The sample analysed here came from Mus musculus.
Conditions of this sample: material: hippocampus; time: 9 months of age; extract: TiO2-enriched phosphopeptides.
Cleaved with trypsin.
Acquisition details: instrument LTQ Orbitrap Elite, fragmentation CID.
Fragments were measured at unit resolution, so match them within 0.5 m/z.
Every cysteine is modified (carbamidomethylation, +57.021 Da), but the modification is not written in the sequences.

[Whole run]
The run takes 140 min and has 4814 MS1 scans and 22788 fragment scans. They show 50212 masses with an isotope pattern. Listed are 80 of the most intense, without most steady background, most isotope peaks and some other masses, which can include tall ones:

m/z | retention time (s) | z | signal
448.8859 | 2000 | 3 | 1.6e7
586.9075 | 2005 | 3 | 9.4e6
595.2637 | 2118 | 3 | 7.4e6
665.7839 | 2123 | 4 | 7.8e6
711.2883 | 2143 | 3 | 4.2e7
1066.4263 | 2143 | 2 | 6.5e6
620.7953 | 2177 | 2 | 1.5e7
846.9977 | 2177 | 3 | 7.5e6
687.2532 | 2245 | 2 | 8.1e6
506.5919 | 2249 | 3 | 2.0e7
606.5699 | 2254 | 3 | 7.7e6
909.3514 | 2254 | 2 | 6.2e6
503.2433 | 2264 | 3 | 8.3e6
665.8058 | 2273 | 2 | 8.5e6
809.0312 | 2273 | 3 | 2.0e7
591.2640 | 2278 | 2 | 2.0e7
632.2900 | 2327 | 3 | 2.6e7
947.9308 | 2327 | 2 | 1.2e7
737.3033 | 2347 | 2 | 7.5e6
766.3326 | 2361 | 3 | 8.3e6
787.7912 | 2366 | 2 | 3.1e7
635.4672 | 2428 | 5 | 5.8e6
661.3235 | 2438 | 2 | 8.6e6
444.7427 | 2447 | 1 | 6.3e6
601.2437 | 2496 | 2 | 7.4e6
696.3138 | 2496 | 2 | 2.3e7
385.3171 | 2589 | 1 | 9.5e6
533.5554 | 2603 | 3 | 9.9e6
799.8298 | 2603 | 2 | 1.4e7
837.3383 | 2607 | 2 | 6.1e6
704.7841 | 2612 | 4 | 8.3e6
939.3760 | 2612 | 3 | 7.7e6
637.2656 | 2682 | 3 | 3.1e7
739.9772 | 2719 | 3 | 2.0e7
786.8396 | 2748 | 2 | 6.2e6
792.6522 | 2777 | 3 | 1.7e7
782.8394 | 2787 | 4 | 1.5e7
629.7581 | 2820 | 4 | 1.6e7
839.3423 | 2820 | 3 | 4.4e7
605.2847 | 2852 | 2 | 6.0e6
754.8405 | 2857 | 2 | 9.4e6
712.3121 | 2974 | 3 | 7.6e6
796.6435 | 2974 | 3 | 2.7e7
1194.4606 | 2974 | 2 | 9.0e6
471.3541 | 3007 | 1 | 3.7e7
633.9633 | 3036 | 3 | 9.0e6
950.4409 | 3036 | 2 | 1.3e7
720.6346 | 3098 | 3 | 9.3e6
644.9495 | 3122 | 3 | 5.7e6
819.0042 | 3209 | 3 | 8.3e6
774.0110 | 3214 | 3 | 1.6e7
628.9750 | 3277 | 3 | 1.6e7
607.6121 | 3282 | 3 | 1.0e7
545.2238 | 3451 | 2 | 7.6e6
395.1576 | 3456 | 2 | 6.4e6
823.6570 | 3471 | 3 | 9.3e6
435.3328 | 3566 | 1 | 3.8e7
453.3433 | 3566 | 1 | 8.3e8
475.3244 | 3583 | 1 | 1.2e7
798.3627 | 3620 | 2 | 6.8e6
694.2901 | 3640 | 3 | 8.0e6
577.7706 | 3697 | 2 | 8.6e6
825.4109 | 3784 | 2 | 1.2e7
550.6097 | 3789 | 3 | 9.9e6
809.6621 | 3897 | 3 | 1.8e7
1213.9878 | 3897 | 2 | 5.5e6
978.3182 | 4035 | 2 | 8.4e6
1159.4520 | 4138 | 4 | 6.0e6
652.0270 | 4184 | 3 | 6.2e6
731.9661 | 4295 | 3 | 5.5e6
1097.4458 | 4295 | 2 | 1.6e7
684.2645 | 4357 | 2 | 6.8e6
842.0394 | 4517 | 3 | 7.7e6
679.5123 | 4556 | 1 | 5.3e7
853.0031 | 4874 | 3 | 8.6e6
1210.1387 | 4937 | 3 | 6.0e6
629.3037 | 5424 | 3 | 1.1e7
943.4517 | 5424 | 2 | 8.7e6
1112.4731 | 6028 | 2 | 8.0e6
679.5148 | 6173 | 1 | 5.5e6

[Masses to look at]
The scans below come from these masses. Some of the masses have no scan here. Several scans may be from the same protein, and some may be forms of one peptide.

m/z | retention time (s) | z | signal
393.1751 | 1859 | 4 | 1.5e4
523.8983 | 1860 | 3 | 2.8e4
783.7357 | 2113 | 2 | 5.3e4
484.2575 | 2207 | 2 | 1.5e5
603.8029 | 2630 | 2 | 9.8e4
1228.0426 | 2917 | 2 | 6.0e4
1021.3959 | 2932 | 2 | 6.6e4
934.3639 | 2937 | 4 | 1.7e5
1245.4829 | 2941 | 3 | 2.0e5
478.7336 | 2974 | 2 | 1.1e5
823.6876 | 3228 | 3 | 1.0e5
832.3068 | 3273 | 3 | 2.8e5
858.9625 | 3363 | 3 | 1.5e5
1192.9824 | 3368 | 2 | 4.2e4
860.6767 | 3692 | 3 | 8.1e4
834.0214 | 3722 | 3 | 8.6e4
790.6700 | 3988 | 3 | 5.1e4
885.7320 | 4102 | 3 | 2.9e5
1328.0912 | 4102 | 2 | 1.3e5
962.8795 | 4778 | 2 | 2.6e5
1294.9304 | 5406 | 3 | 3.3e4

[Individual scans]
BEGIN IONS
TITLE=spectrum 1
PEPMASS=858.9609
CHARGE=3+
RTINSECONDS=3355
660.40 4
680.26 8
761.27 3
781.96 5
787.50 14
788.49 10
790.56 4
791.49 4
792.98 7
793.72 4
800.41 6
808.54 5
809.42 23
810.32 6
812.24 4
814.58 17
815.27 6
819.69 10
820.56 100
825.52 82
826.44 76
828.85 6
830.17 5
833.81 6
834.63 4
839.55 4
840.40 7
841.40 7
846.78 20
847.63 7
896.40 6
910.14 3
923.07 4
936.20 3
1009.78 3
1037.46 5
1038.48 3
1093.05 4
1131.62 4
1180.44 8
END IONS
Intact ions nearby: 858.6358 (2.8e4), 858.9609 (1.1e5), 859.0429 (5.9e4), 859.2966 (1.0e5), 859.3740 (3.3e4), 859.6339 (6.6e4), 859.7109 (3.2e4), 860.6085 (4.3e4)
Suggested sequence: QSPDEFCHS(+79.97)DFEDASQGS(+79.97)DTR (very low); QSPDEFCHSDFEDAS(+79.97)QGS(+79.97)DTR (very low); QS(+79.97)PDEFCHSDFEDASQGS(+79.97)DTR (very low); QSPDEFCHS(+79.97)DFEDAS(+79.97)QGSDTR (very low)
The doubt is over which residue is modified.
Interpreted peaks, assuming the first:
| m/z | ion |
|---|---|
| 787.50 | y19 3+ or y13 2+ |
| 830.17 | y7 |
| 1093.05 | b18 2+ |
| 1180.44 | y19 2+ |

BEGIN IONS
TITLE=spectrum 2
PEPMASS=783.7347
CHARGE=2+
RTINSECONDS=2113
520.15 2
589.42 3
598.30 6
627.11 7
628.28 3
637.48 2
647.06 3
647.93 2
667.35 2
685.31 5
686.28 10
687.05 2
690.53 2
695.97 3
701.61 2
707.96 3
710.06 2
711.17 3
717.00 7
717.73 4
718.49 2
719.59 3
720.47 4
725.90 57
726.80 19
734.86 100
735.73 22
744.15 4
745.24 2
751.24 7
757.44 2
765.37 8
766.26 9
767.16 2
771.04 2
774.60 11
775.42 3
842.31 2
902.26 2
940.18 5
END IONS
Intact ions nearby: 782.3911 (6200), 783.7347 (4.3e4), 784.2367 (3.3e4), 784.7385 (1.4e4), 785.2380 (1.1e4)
Suggested sequence: WSS(+79.97)SHCDCCCK (low); WSSS(+79.97)HCDCCCK (very low)
The doubt is over which residue is modified.
Interpreted peaks, assuming the first:
| m/z | ion |
|---|---|
| 627.11 | y4 |
| 628.28 | y4 isotope |
| 734.86 | parent-H3PO4 2+ |
| 774.60 | parent-H2O 2+ |
| 842.31 | b7-H3PO4 |
| 940.18 | b7 |

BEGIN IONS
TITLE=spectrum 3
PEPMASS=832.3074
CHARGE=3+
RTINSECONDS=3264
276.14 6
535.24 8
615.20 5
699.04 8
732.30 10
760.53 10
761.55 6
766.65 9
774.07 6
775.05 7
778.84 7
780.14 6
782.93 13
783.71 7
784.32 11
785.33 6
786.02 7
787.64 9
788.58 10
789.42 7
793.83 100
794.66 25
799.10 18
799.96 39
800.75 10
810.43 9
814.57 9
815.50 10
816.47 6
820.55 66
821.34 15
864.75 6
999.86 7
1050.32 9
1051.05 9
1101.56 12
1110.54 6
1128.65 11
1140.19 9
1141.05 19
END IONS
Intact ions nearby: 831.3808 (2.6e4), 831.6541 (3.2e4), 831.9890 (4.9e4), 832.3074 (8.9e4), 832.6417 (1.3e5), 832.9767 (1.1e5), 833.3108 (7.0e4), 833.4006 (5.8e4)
Suggested sequence: QS(+79.97)PDEFCHSDFEDASQGSDTR (low); QSPDEFCHS(+79.97)DFEDASQGSDTR (very low)
The doubt is over which residue is modified.
Interpreted peaks, assuming the first:
| m/z | ion |
|---|---|
| 276.14 | y2 |
| 535.24 | y5 |
| 732.30 | y7-H2O |
| 780.14 | b12 2+ |
| 784.32 | b6 |
| 785.33 | b6 isotope |
| 799.96 | parent-H3PO4 3+ |
| 1101.56 | b19-H2O 2+ |
| 1110.54 | b19 2+ |

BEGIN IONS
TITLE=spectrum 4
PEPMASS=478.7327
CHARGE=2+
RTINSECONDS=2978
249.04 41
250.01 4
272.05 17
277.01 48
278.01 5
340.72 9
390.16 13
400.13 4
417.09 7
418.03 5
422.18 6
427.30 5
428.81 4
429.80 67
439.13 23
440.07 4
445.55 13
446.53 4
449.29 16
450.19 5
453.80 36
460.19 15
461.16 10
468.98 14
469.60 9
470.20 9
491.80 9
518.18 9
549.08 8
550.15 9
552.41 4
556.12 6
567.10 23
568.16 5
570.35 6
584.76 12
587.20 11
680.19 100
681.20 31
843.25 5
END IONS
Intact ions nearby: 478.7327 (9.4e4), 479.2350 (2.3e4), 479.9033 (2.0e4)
Suggested sequence: LYLQS(+79.97)PR (very high)
Interpreted peaks:
| m/z | ion |
|---|---|
| 249.04 | a2 |
| 272.05 | y2 |
| 277.01 | b2 |
| 340.72 | y5 2+ |
| 390.16 | b3 |
| 429.80 | parent-H3PO4 2+ |
| 439.13 | y3 |
| 440.07 | y3 isotope |
| 469.60 | parent-H2O 2+ |
| 518.18 | b4 |
| 549.08 | y4-H2O |
| 550.15 | y4-NH3 |
| 567.10 | y4 |
| 568.16 | y4 isotope |
| 587.20 | b5-H3PO4 |
| 680.19 | y5 |
| 681.20 | y5 isotope |
| 843.25 | y6 |

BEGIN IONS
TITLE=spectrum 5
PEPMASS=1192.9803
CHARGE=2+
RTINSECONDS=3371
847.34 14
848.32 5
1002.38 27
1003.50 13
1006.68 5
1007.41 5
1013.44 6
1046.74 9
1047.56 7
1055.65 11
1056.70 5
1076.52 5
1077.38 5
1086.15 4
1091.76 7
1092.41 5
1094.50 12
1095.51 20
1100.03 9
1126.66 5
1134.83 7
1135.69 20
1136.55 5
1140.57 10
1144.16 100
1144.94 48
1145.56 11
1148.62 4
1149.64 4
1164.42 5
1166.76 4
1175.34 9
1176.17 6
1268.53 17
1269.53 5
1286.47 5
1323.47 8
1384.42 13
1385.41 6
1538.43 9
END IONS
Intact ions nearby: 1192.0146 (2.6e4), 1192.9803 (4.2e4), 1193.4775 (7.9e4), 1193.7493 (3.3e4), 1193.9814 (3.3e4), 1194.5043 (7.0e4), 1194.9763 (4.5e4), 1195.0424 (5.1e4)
Suggested sequence: SQHSNHRPS(+79.97)PDQDDEEGIWA (high)
Interpreted peaks:
| m/z | ion |
|---|---|
| 847.34 | b7 |
| 848.32 | b7 isotope |
| 1013.44 | b9-H3PO4 |
| 1055.65 | b18 2+ |
| 1094.50 | b9-NH3 |
| 1140.57 | y19-H2O 2+ |
| 1144.16 | parent-H3PO4 2+ |
| 1149.64 | y19 2+ |
| 1323.47 | b11 |
| 1538.43 | y13 |

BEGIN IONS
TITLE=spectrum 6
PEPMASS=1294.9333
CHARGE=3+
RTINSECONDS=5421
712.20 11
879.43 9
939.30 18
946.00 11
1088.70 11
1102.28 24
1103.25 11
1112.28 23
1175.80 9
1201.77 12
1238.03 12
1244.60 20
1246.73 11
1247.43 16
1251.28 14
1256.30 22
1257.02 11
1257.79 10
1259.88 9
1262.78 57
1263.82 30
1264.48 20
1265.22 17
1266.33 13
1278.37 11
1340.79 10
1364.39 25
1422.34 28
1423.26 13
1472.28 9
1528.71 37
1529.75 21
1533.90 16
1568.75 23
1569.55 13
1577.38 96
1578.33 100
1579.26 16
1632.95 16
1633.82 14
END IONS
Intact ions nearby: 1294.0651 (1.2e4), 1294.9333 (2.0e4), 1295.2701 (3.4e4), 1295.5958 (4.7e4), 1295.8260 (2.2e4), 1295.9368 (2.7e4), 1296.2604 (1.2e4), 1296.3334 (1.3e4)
Suggested sequence: QEESQQPLTDLSPAGVTVLGAFGDS(+79.97)PTPTPDHEEPR (very low); QEESQQPLTDLSPAGVTVLGAFGDSPT(+79.97)PTPDHEEPR (very low); QEESQQPLTDLSPAGVTVLGAFGDSPTPT(+79.97)PDHEEPR (very low)
The doubt is over which residue is modified.
Interpreted peaks, assuming the first:
| m/z | ion |
|---|---|
| 712.20 | b6-H2O |
| 879.43 | y7 |
| 1102.28 | y20 2+ |
| 1264.48 | y24 2+ |
| 1364.39 | y26 2+ |
| 1472.28 | y28 2+ |
| 1528.71 | y29 2+ |
| 1577.38 | y30 2+ |

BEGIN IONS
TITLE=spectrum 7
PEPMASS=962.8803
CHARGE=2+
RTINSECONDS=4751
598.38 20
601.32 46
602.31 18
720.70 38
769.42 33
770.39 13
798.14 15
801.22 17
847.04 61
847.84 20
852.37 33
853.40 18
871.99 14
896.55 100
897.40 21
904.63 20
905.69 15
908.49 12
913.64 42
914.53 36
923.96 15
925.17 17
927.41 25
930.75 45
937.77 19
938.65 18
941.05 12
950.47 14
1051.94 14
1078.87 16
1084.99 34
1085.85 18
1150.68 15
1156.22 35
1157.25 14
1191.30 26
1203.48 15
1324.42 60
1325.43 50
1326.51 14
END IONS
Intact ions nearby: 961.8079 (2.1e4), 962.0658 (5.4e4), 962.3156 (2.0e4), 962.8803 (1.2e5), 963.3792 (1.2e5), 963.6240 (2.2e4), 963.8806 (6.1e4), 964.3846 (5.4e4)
Suggested sequence: ILDQMPAT(+79.97)PSS(+79.97)PMYVD (moderate); ILDQMPATPS(+79.97)S(+79.97)PMYVD (very low); ILDQMPAT(+79.97)PS(+79.97)SPMYVD (very low)
The doubt is over which residue is modified.
Interpreted peaks, assuming the first:
| m/z | ion |
|---|---|
| 601.32 | b5 |
| 602.31 | b5 isotope |
| 769.42 | b7 |
| 770.39 | b7 isotope |
| 852.37 | b8-H3PO4 |
| 853.40 | b8-H3PO4 isotope |
| 913.64 | parent-H3PO4 2+ |
| 950.47 | b8 |
| 1156.22 | y9 |
| 1157.25 | y9 isotope |
| 1203.48 | b11-H3PO4 |
| 1324.42 | y11 |
| 1325.43 | y11 isotope |

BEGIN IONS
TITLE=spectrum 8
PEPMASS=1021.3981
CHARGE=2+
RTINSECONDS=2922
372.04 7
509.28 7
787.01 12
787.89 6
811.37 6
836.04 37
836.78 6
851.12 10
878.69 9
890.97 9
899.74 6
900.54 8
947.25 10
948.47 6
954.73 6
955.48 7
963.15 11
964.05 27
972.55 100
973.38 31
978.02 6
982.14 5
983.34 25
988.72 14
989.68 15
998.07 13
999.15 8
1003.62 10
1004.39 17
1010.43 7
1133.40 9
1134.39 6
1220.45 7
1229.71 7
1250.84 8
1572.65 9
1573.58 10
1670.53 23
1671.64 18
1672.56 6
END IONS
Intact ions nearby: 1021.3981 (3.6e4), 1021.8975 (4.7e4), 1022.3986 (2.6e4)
Suggested sequence: DQQPSGS(+79.97)EGEDDDAEAALK (low); DQQPS(+79.97)GSEGEDDDAEAALK (low)
The doubt is over which residue is modified.
Interpreted peaks, assuming the first:
| m/z | ion |
|---|---|
| 372.04 | b3 |
| 787.01 | y16-H3PO4 2+ or y15 2+ |
| 811.37 | b8-H3PO4 |
| 836.04 | y16 2+ |
| 851.12 | y17-H3PO4 2+ |
| 890.97 | y17-H2O 2+ or b8-H2O |
| 899.74 | y17 2+ |
| 947.25 | y9 |
| 954.73 | y18-H2O 2+ |
| 964.05 | y18 2+ |
| 972.55 | parent-H3PO4 2+ |
| 1133.40 | y11 |
| 1134.39 | y11 isotope |
| 1572.65 | y16-H3PO4 |
| 1573.58 | y15 |
| 1670.53 | y16 |
| 1671.64 | y16 isotope |

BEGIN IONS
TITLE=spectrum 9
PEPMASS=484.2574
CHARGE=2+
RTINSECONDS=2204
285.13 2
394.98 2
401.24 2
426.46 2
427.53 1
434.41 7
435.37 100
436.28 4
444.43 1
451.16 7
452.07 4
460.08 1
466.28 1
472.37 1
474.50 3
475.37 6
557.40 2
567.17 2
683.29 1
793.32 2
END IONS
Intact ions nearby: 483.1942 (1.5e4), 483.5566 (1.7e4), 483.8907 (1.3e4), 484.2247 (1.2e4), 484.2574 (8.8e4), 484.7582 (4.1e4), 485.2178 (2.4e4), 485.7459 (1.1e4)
Suggested sequence: RKS(+79.97)DLLR (very high)
Interpreted peaks:
| m/z | ion |
|---|---|
| 285.13 | b2 |
| 401.24 | y3 |
| 435.37 | parent-H3PO4 2+ |
| 475.37 | parent-H2O 2+ |
| 567.17 | b4 |

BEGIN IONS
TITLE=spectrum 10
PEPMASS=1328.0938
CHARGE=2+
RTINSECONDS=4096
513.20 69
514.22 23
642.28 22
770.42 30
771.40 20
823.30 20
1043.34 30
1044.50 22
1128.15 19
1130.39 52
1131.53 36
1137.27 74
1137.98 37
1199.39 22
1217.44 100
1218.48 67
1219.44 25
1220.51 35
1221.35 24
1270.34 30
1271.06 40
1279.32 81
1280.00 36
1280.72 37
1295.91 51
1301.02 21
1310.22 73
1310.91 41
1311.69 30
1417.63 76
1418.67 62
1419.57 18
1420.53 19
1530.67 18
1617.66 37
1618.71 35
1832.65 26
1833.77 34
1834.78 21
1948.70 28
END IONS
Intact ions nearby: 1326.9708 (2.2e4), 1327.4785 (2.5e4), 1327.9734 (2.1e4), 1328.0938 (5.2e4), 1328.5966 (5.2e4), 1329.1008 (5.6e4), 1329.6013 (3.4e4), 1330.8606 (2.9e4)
Suggested sequence: TNS(+79.97)PDLDSQSLSLSSGTDQEPLQR (high); T(+79.97)NSPDLDSQSLSLSSGTDQEPLQR (very low)
The doubt is over which residue is modified.
Interpreted peaks, assuming the first:
| m/z | ion |
|---|---|
| 513.20 | y4 |
| 514.22 | y4 isotope |
| 642.28 | y5 |
| 770.42 | y6 |
| 823.30 | b7 |
| 1043.34 | y9 |
| 1044.50 | y9 isotope |
| 1128.15 | y21-H2O 2+ |
| 1130.39 | y10 |
| 1131.53 | y10 isotope |
| 1137.27 | y21 2+ |
| 1199.39 | y11-H2O |
| 1217.44 | y11 |
| 1218.48 | y11 isotope |
| 1220.51 | y22 2+ |
| 1279.32 | parent-H3PO4 2+ |
| 1417.63 | y13 |
| 1418.67 | y13 isotope |
| 1420.53 | b13-H2O |
| 1530.67 | y14 |
| 1617.66 | y15 |
| 1618.71 | y15 isotope |
| 1832.65 | y17 |
| 1833.77 | y17 isotope |

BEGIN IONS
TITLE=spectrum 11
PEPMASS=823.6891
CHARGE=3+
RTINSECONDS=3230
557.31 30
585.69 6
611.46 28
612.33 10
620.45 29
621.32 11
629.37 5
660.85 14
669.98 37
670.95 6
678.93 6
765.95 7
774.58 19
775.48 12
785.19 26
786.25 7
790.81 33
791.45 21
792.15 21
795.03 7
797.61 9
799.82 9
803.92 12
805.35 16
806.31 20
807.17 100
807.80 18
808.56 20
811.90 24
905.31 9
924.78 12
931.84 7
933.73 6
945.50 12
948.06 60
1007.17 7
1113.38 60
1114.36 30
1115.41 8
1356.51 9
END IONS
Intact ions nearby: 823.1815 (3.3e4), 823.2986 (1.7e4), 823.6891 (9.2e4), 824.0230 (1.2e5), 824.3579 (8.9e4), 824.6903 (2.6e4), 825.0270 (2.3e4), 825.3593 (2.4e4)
Suggested sequence: ETRTSSES(+79.97)IVSVPASSTSGS(+79.97)PSR (very low); ETRTS(+79.97)SESIVSVPASSTSGS(+79.97)PSR (very low); ETRTSS(+79.97)ESIVSVPASSTSGS(+79.97)PSR (very low); ETRTSSES(+79.97)IVSVPASSTSGSPS(+79.97)R (very low)
The doubt is over which residue is modified.
Interpreted peaks, assuming the first:
| m/z | ion |
|---|---|
| 557.31 | y11 2+ |
| 585.69 | b10 2+ |
| 620.45 | b11-H2O 2+ |
| 629.37 | b11 2+ |
| 669.98 | y6 or b12-H2O 2+ |
| 797.61 | b15-H2O 2+ |
| 806.31 | b15 2+ |
| 945.50 | y9 |
| 948.06 | y18 2+ |
| 1007.17 | b20-H3PO4 2+ |
| 1113.38 | y11 |
| 1114.36 | y11 isotope |
| 1356.51 | b12 |

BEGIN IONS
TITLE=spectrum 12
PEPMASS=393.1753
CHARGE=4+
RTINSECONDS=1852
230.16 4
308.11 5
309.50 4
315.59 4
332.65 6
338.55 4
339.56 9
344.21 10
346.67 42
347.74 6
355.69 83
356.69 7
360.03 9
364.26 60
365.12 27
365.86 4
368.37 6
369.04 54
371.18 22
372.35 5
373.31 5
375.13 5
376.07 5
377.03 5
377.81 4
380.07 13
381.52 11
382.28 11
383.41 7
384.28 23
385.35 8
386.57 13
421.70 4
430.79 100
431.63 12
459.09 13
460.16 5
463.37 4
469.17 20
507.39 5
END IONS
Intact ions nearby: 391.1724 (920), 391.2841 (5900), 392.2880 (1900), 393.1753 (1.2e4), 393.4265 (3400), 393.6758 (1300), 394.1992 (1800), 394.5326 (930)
Suggested sequence: RAHTDEPHS(+79.97)PQSK (high)
Interpreted peaks:
| m/z | ion |
|---|---|
| 344.21 | y3-H2O |
| 346.67 | b6-H2O 2+ |
| 355.69 | b6 2+ |
| 369.04 | parent-H3PO4 4+ |
| 382.28 | y6 2+ |
| 430.79 | y7 2+ |
| 459.09 | y4 |
| 460.16 | y4 isotope |
| 507.39 | b9-H3PO4 2+ |

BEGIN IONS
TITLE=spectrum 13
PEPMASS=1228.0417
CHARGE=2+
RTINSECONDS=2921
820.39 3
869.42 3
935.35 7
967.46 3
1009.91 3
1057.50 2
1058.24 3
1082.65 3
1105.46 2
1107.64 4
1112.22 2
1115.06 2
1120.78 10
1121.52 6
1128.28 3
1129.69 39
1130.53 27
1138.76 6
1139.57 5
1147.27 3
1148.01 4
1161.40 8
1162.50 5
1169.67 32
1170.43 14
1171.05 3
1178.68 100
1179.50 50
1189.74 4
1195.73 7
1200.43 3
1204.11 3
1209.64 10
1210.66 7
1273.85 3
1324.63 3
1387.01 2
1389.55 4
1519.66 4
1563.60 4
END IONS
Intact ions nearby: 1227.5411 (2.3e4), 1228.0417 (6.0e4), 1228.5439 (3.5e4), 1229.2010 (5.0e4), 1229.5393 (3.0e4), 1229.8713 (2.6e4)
Suggested sequence: LQHTGPADDGATRS(+79.97)PSIDS(+79.97)IQK selected as M+1 (low); LQHTGPADDGATRS(+79.97)PS(+79.97)IDSIQK selected as M+1 (very low); LQHTGPADDGAT(+79.97)RSPSIDS(+79.97)IQK selected as M+1 (very low); LQHTGPADDGAT(+79.97)RSPS(+79.97)IDSIQK selected as M+1 (very low)
The doubt is over which residue is modified.
Interpreted peaks, assuming the first:
| m/z | ion |
|---|---|
| 820.39 | b8 |
| 869.42 | y8-H3PO4 |
| 935.35 | b9 |
| 967.46 | y8 |
| 1105.46 | b21-H3PO4 2+ |
| 1171.05 | y21 2+ |
| 1178.68 | parent-H3PO4 2+ |
| 1389.55 | b14-H3PO4 |
| 1519.66 | y13 |

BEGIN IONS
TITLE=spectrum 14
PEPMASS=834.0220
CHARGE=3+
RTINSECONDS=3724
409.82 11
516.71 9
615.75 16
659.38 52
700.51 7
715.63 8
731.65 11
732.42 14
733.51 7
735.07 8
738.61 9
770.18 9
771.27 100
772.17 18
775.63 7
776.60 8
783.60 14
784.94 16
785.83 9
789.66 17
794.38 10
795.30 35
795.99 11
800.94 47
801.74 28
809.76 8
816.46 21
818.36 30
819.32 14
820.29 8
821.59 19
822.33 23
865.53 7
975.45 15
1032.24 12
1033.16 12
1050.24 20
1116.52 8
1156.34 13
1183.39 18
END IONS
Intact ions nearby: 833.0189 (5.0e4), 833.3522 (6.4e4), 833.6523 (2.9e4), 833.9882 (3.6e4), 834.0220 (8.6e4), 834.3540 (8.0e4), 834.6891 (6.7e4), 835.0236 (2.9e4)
Suggested sequence: QSYGES(+79.97)PQLLSPTPTEGDQDDR (moderate); QS(+79.97)YGESPQLLSPTPTEGDQDDR (very low)
The doubt is over which residue is modified.
Interpreted peaks, assuming the first:
| m/z | ion |
|---|---|
| 516.71 | y9 2+ |
| 615.75 | y11 2+ |
| 659.38 | y12 2+ |
| 715.63 | y13 2+ |
| 783.60 | b14 2+ |
| 784.94 | b15-H3PO4 2+ |
| 800.94 | parent-H3PO4 3+ |
| 975.45 | b18-H2O 2+ |
| 1032.24 | y9 |
| 1033.16 | y18 2+ |
| 1116.52 | y10-NH3 |
| 1183.39 | b10 |

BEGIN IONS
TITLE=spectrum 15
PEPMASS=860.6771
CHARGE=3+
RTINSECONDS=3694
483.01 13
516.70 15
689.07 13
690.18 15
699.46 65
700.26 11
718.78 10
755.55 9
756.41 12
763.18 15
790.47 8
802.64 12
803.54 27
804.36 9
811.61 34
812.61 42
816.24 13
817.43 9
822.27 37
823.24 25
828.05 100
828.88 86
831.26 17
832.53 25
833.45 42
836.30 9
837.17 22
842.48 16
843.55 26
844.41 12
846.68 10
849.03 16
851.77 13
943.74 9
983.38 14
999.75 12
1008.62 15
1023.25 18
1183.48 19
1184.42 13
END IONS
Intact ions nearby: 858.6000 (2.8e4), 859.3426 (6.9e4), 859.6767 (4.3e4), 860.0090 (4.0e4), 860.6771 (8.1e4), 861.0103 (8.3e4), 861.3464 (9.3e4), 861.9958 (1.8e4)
Suggested sequence: QSYGES(+79.97)PQLLS(+79.97)PTPTEGDQDDR (low); QSYGES(+79.97)PQLLSPT(+79.97)PTEGDQDDR (very low); QS(+79.97)YGESPQLLS(+79.97)PTPTEGDQDDR (very low)
The doubt is over which residue is modified.
Interpreted peaks, assuming the first:
| m/z | ion |
|---|---|
| 699.46 | y12 2+ |
| 812.61 | y14 2+ |
| 816.24 | y7-H2O |
| 828.05 | parent-H3PO4 3+ |
| 1008.62 | y17 2+ |
| 1183.48 | b10 |
| 1184.42 | b10 isotope |

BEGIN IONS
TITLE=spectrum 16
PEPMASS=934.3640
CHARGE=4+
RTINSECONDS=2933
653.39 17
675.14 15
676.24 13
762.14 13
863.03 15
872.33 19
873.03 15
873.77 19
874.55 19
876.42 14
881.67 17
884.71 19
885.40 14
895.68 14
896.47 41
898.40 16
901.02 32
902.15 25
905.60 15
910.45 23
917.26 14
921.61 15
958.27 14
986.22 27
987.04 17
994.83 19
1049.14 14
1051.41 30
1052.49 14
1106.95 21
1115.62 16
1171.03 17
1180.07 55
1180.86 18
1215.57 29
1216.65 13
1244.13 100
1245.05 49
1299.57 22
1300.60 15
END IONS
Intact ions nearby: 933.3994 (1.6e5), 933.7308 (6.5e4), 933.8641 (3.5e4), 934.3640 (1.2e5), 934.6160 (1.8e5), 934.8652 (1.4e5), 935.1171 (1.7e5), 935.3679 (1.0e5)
Suggested sequence: CEQEQSTGEAQGAEQLQDAEEEKDDS(+79.97)NEEENK (high)
Interpreted peaks:
| m/z | ion |
|---|---|
| 675.14 | b5 |
| 762.14 | b6 or y6 |
| 873.77 | b16 2+ or y14 2+ |
| 896.47 | y23 3+ |
| 958.27 | y25 3+ |
| 994.83 | y16 2+ |
| 1051.41 | y17 2+ |
| 1115.62 | y18 2+ |
| 1180.07 | y19 2+ |
| 1215.57 | y20 2+ or b22-H2O 2+ |
| 1244.13 | y21 2+ |

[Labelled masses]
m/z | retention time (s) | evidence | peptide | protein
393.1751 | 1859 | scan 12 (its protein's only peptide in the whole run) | RAHTDEPHS(+79.97)PQSK | Elac2 (rests on one peptide)
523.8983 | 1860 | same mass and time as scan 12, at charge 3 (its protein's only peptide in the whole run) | RAHTDEPHS(+79.97)PQSK | Elac2 (rests on one peptide)
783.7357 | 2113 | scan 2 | WSS(+79.97)SHCDCCCK (site uncertain) | Kctd16
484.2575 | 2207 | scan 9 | RKS(+79.97)DLLR | Kctd16
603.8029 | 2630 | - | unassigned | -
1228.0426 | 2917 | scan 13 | LQHTGPADDGATRS(+79.97)PSIDS(+79.97)IQK selected as M+1 (site uncertain) | Pkp4
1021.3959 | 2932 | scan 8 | DQQPSGS(+79.97)EGEDDDAEAALK (site uncertain) | Thumpd1
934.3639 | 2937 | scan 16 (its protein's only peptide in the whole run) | CEQEQSTGEAQGAEQLQDAEEEKDDS(+79.97)NEEENK | Tmx4 (rests on one peptide)
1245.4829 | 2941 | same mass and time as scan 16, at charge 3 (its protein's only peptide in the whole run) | CEQEQSTGEAQGAEQLQDAEEEKDDS(+79.97)NEEENK | Tmx4 (rests on one peptide)
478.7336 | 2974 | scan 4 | LYLQS(+79.97)PR | Pkp4
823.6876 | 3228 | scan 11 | ETRTSSES(+79.97)IVSVPASSTSGS(+79.97)PSR (only a guess) | Ablim2 (or a close relative), if the peptide is right
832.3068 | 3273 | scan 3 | QS(+79.97)PDEFCHSDFEDASQGSDTR (site uncertain) | Kctd16
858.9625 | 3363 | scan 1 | QSPDEFCHS(+79.97)DFEDASQGS(+79.97)DTR (only a guess) | Kctd16, if the peptide is right
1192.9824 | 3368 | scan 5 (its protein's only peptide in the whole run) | SQHSNHRPS(+79.97)PDQDDEEGIWA | Erc2 (rests on one peptide)
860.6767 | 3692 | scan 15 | QSYGES(+79.97)PQLLS(+79.97)PTPTEGDQDDR (uncertain) | Ablim2 (or a close relative), if the peptide is right
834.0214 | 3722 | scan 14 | QSYGES(+79.97)PQLLSPTPTEGDQDDR (site uncertain) | Ablim2 (or a close relative)
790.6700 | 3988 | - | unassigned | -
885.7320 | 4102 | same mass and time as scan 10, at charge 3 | TNS(+79.97)PDLDSQSLSLSSGTDQEPLQR (site uncertain) | Ablim2 (or a close relative)
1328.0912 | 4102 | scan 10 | TNS(+79.97)PDLDSQSLSLSSGTDQEPLQR (site uncertain) | Ablim2 (or a close relative)
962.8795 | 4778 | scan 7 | ILDQMPAT(+79.97)PSS(+79.97)PMYVD (site uncertain) | Map2k4
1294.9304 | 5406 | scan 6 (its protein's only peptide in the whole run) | QEESQQPLTDLSPAGVTVLGAFGDS(+79.97)PTPTPDHEEPR (only a guess) | Pianp, if the peptide is right (rests on one peptide)

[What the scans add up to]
- Scans 2, 3 and 9: 3 peptides of BTB/POZ domain-containing protein KCTD16 (Kctd16, Q5DTY9). These scans cover residues 129-149, 283-293 and 360-366 of its 427 residues. Scan 1 may belong here too.
- Scans 4 and 13: 2 peptides of Plakophilin-4 (Pkp4, Q68FH0). These scans cover residues 496-517 and 1129-1135 of its 1190 residues.
- Scans 10 and 14: 2 peptides of Isoform 4 of Actin-binding LIM protein 2 (Ablim2, Q8BL65-4). These scans cover residues 346-367 and 519-542 of its 617 residues. Each could also come from a close relative. Scans 11 and 15 may belong here too.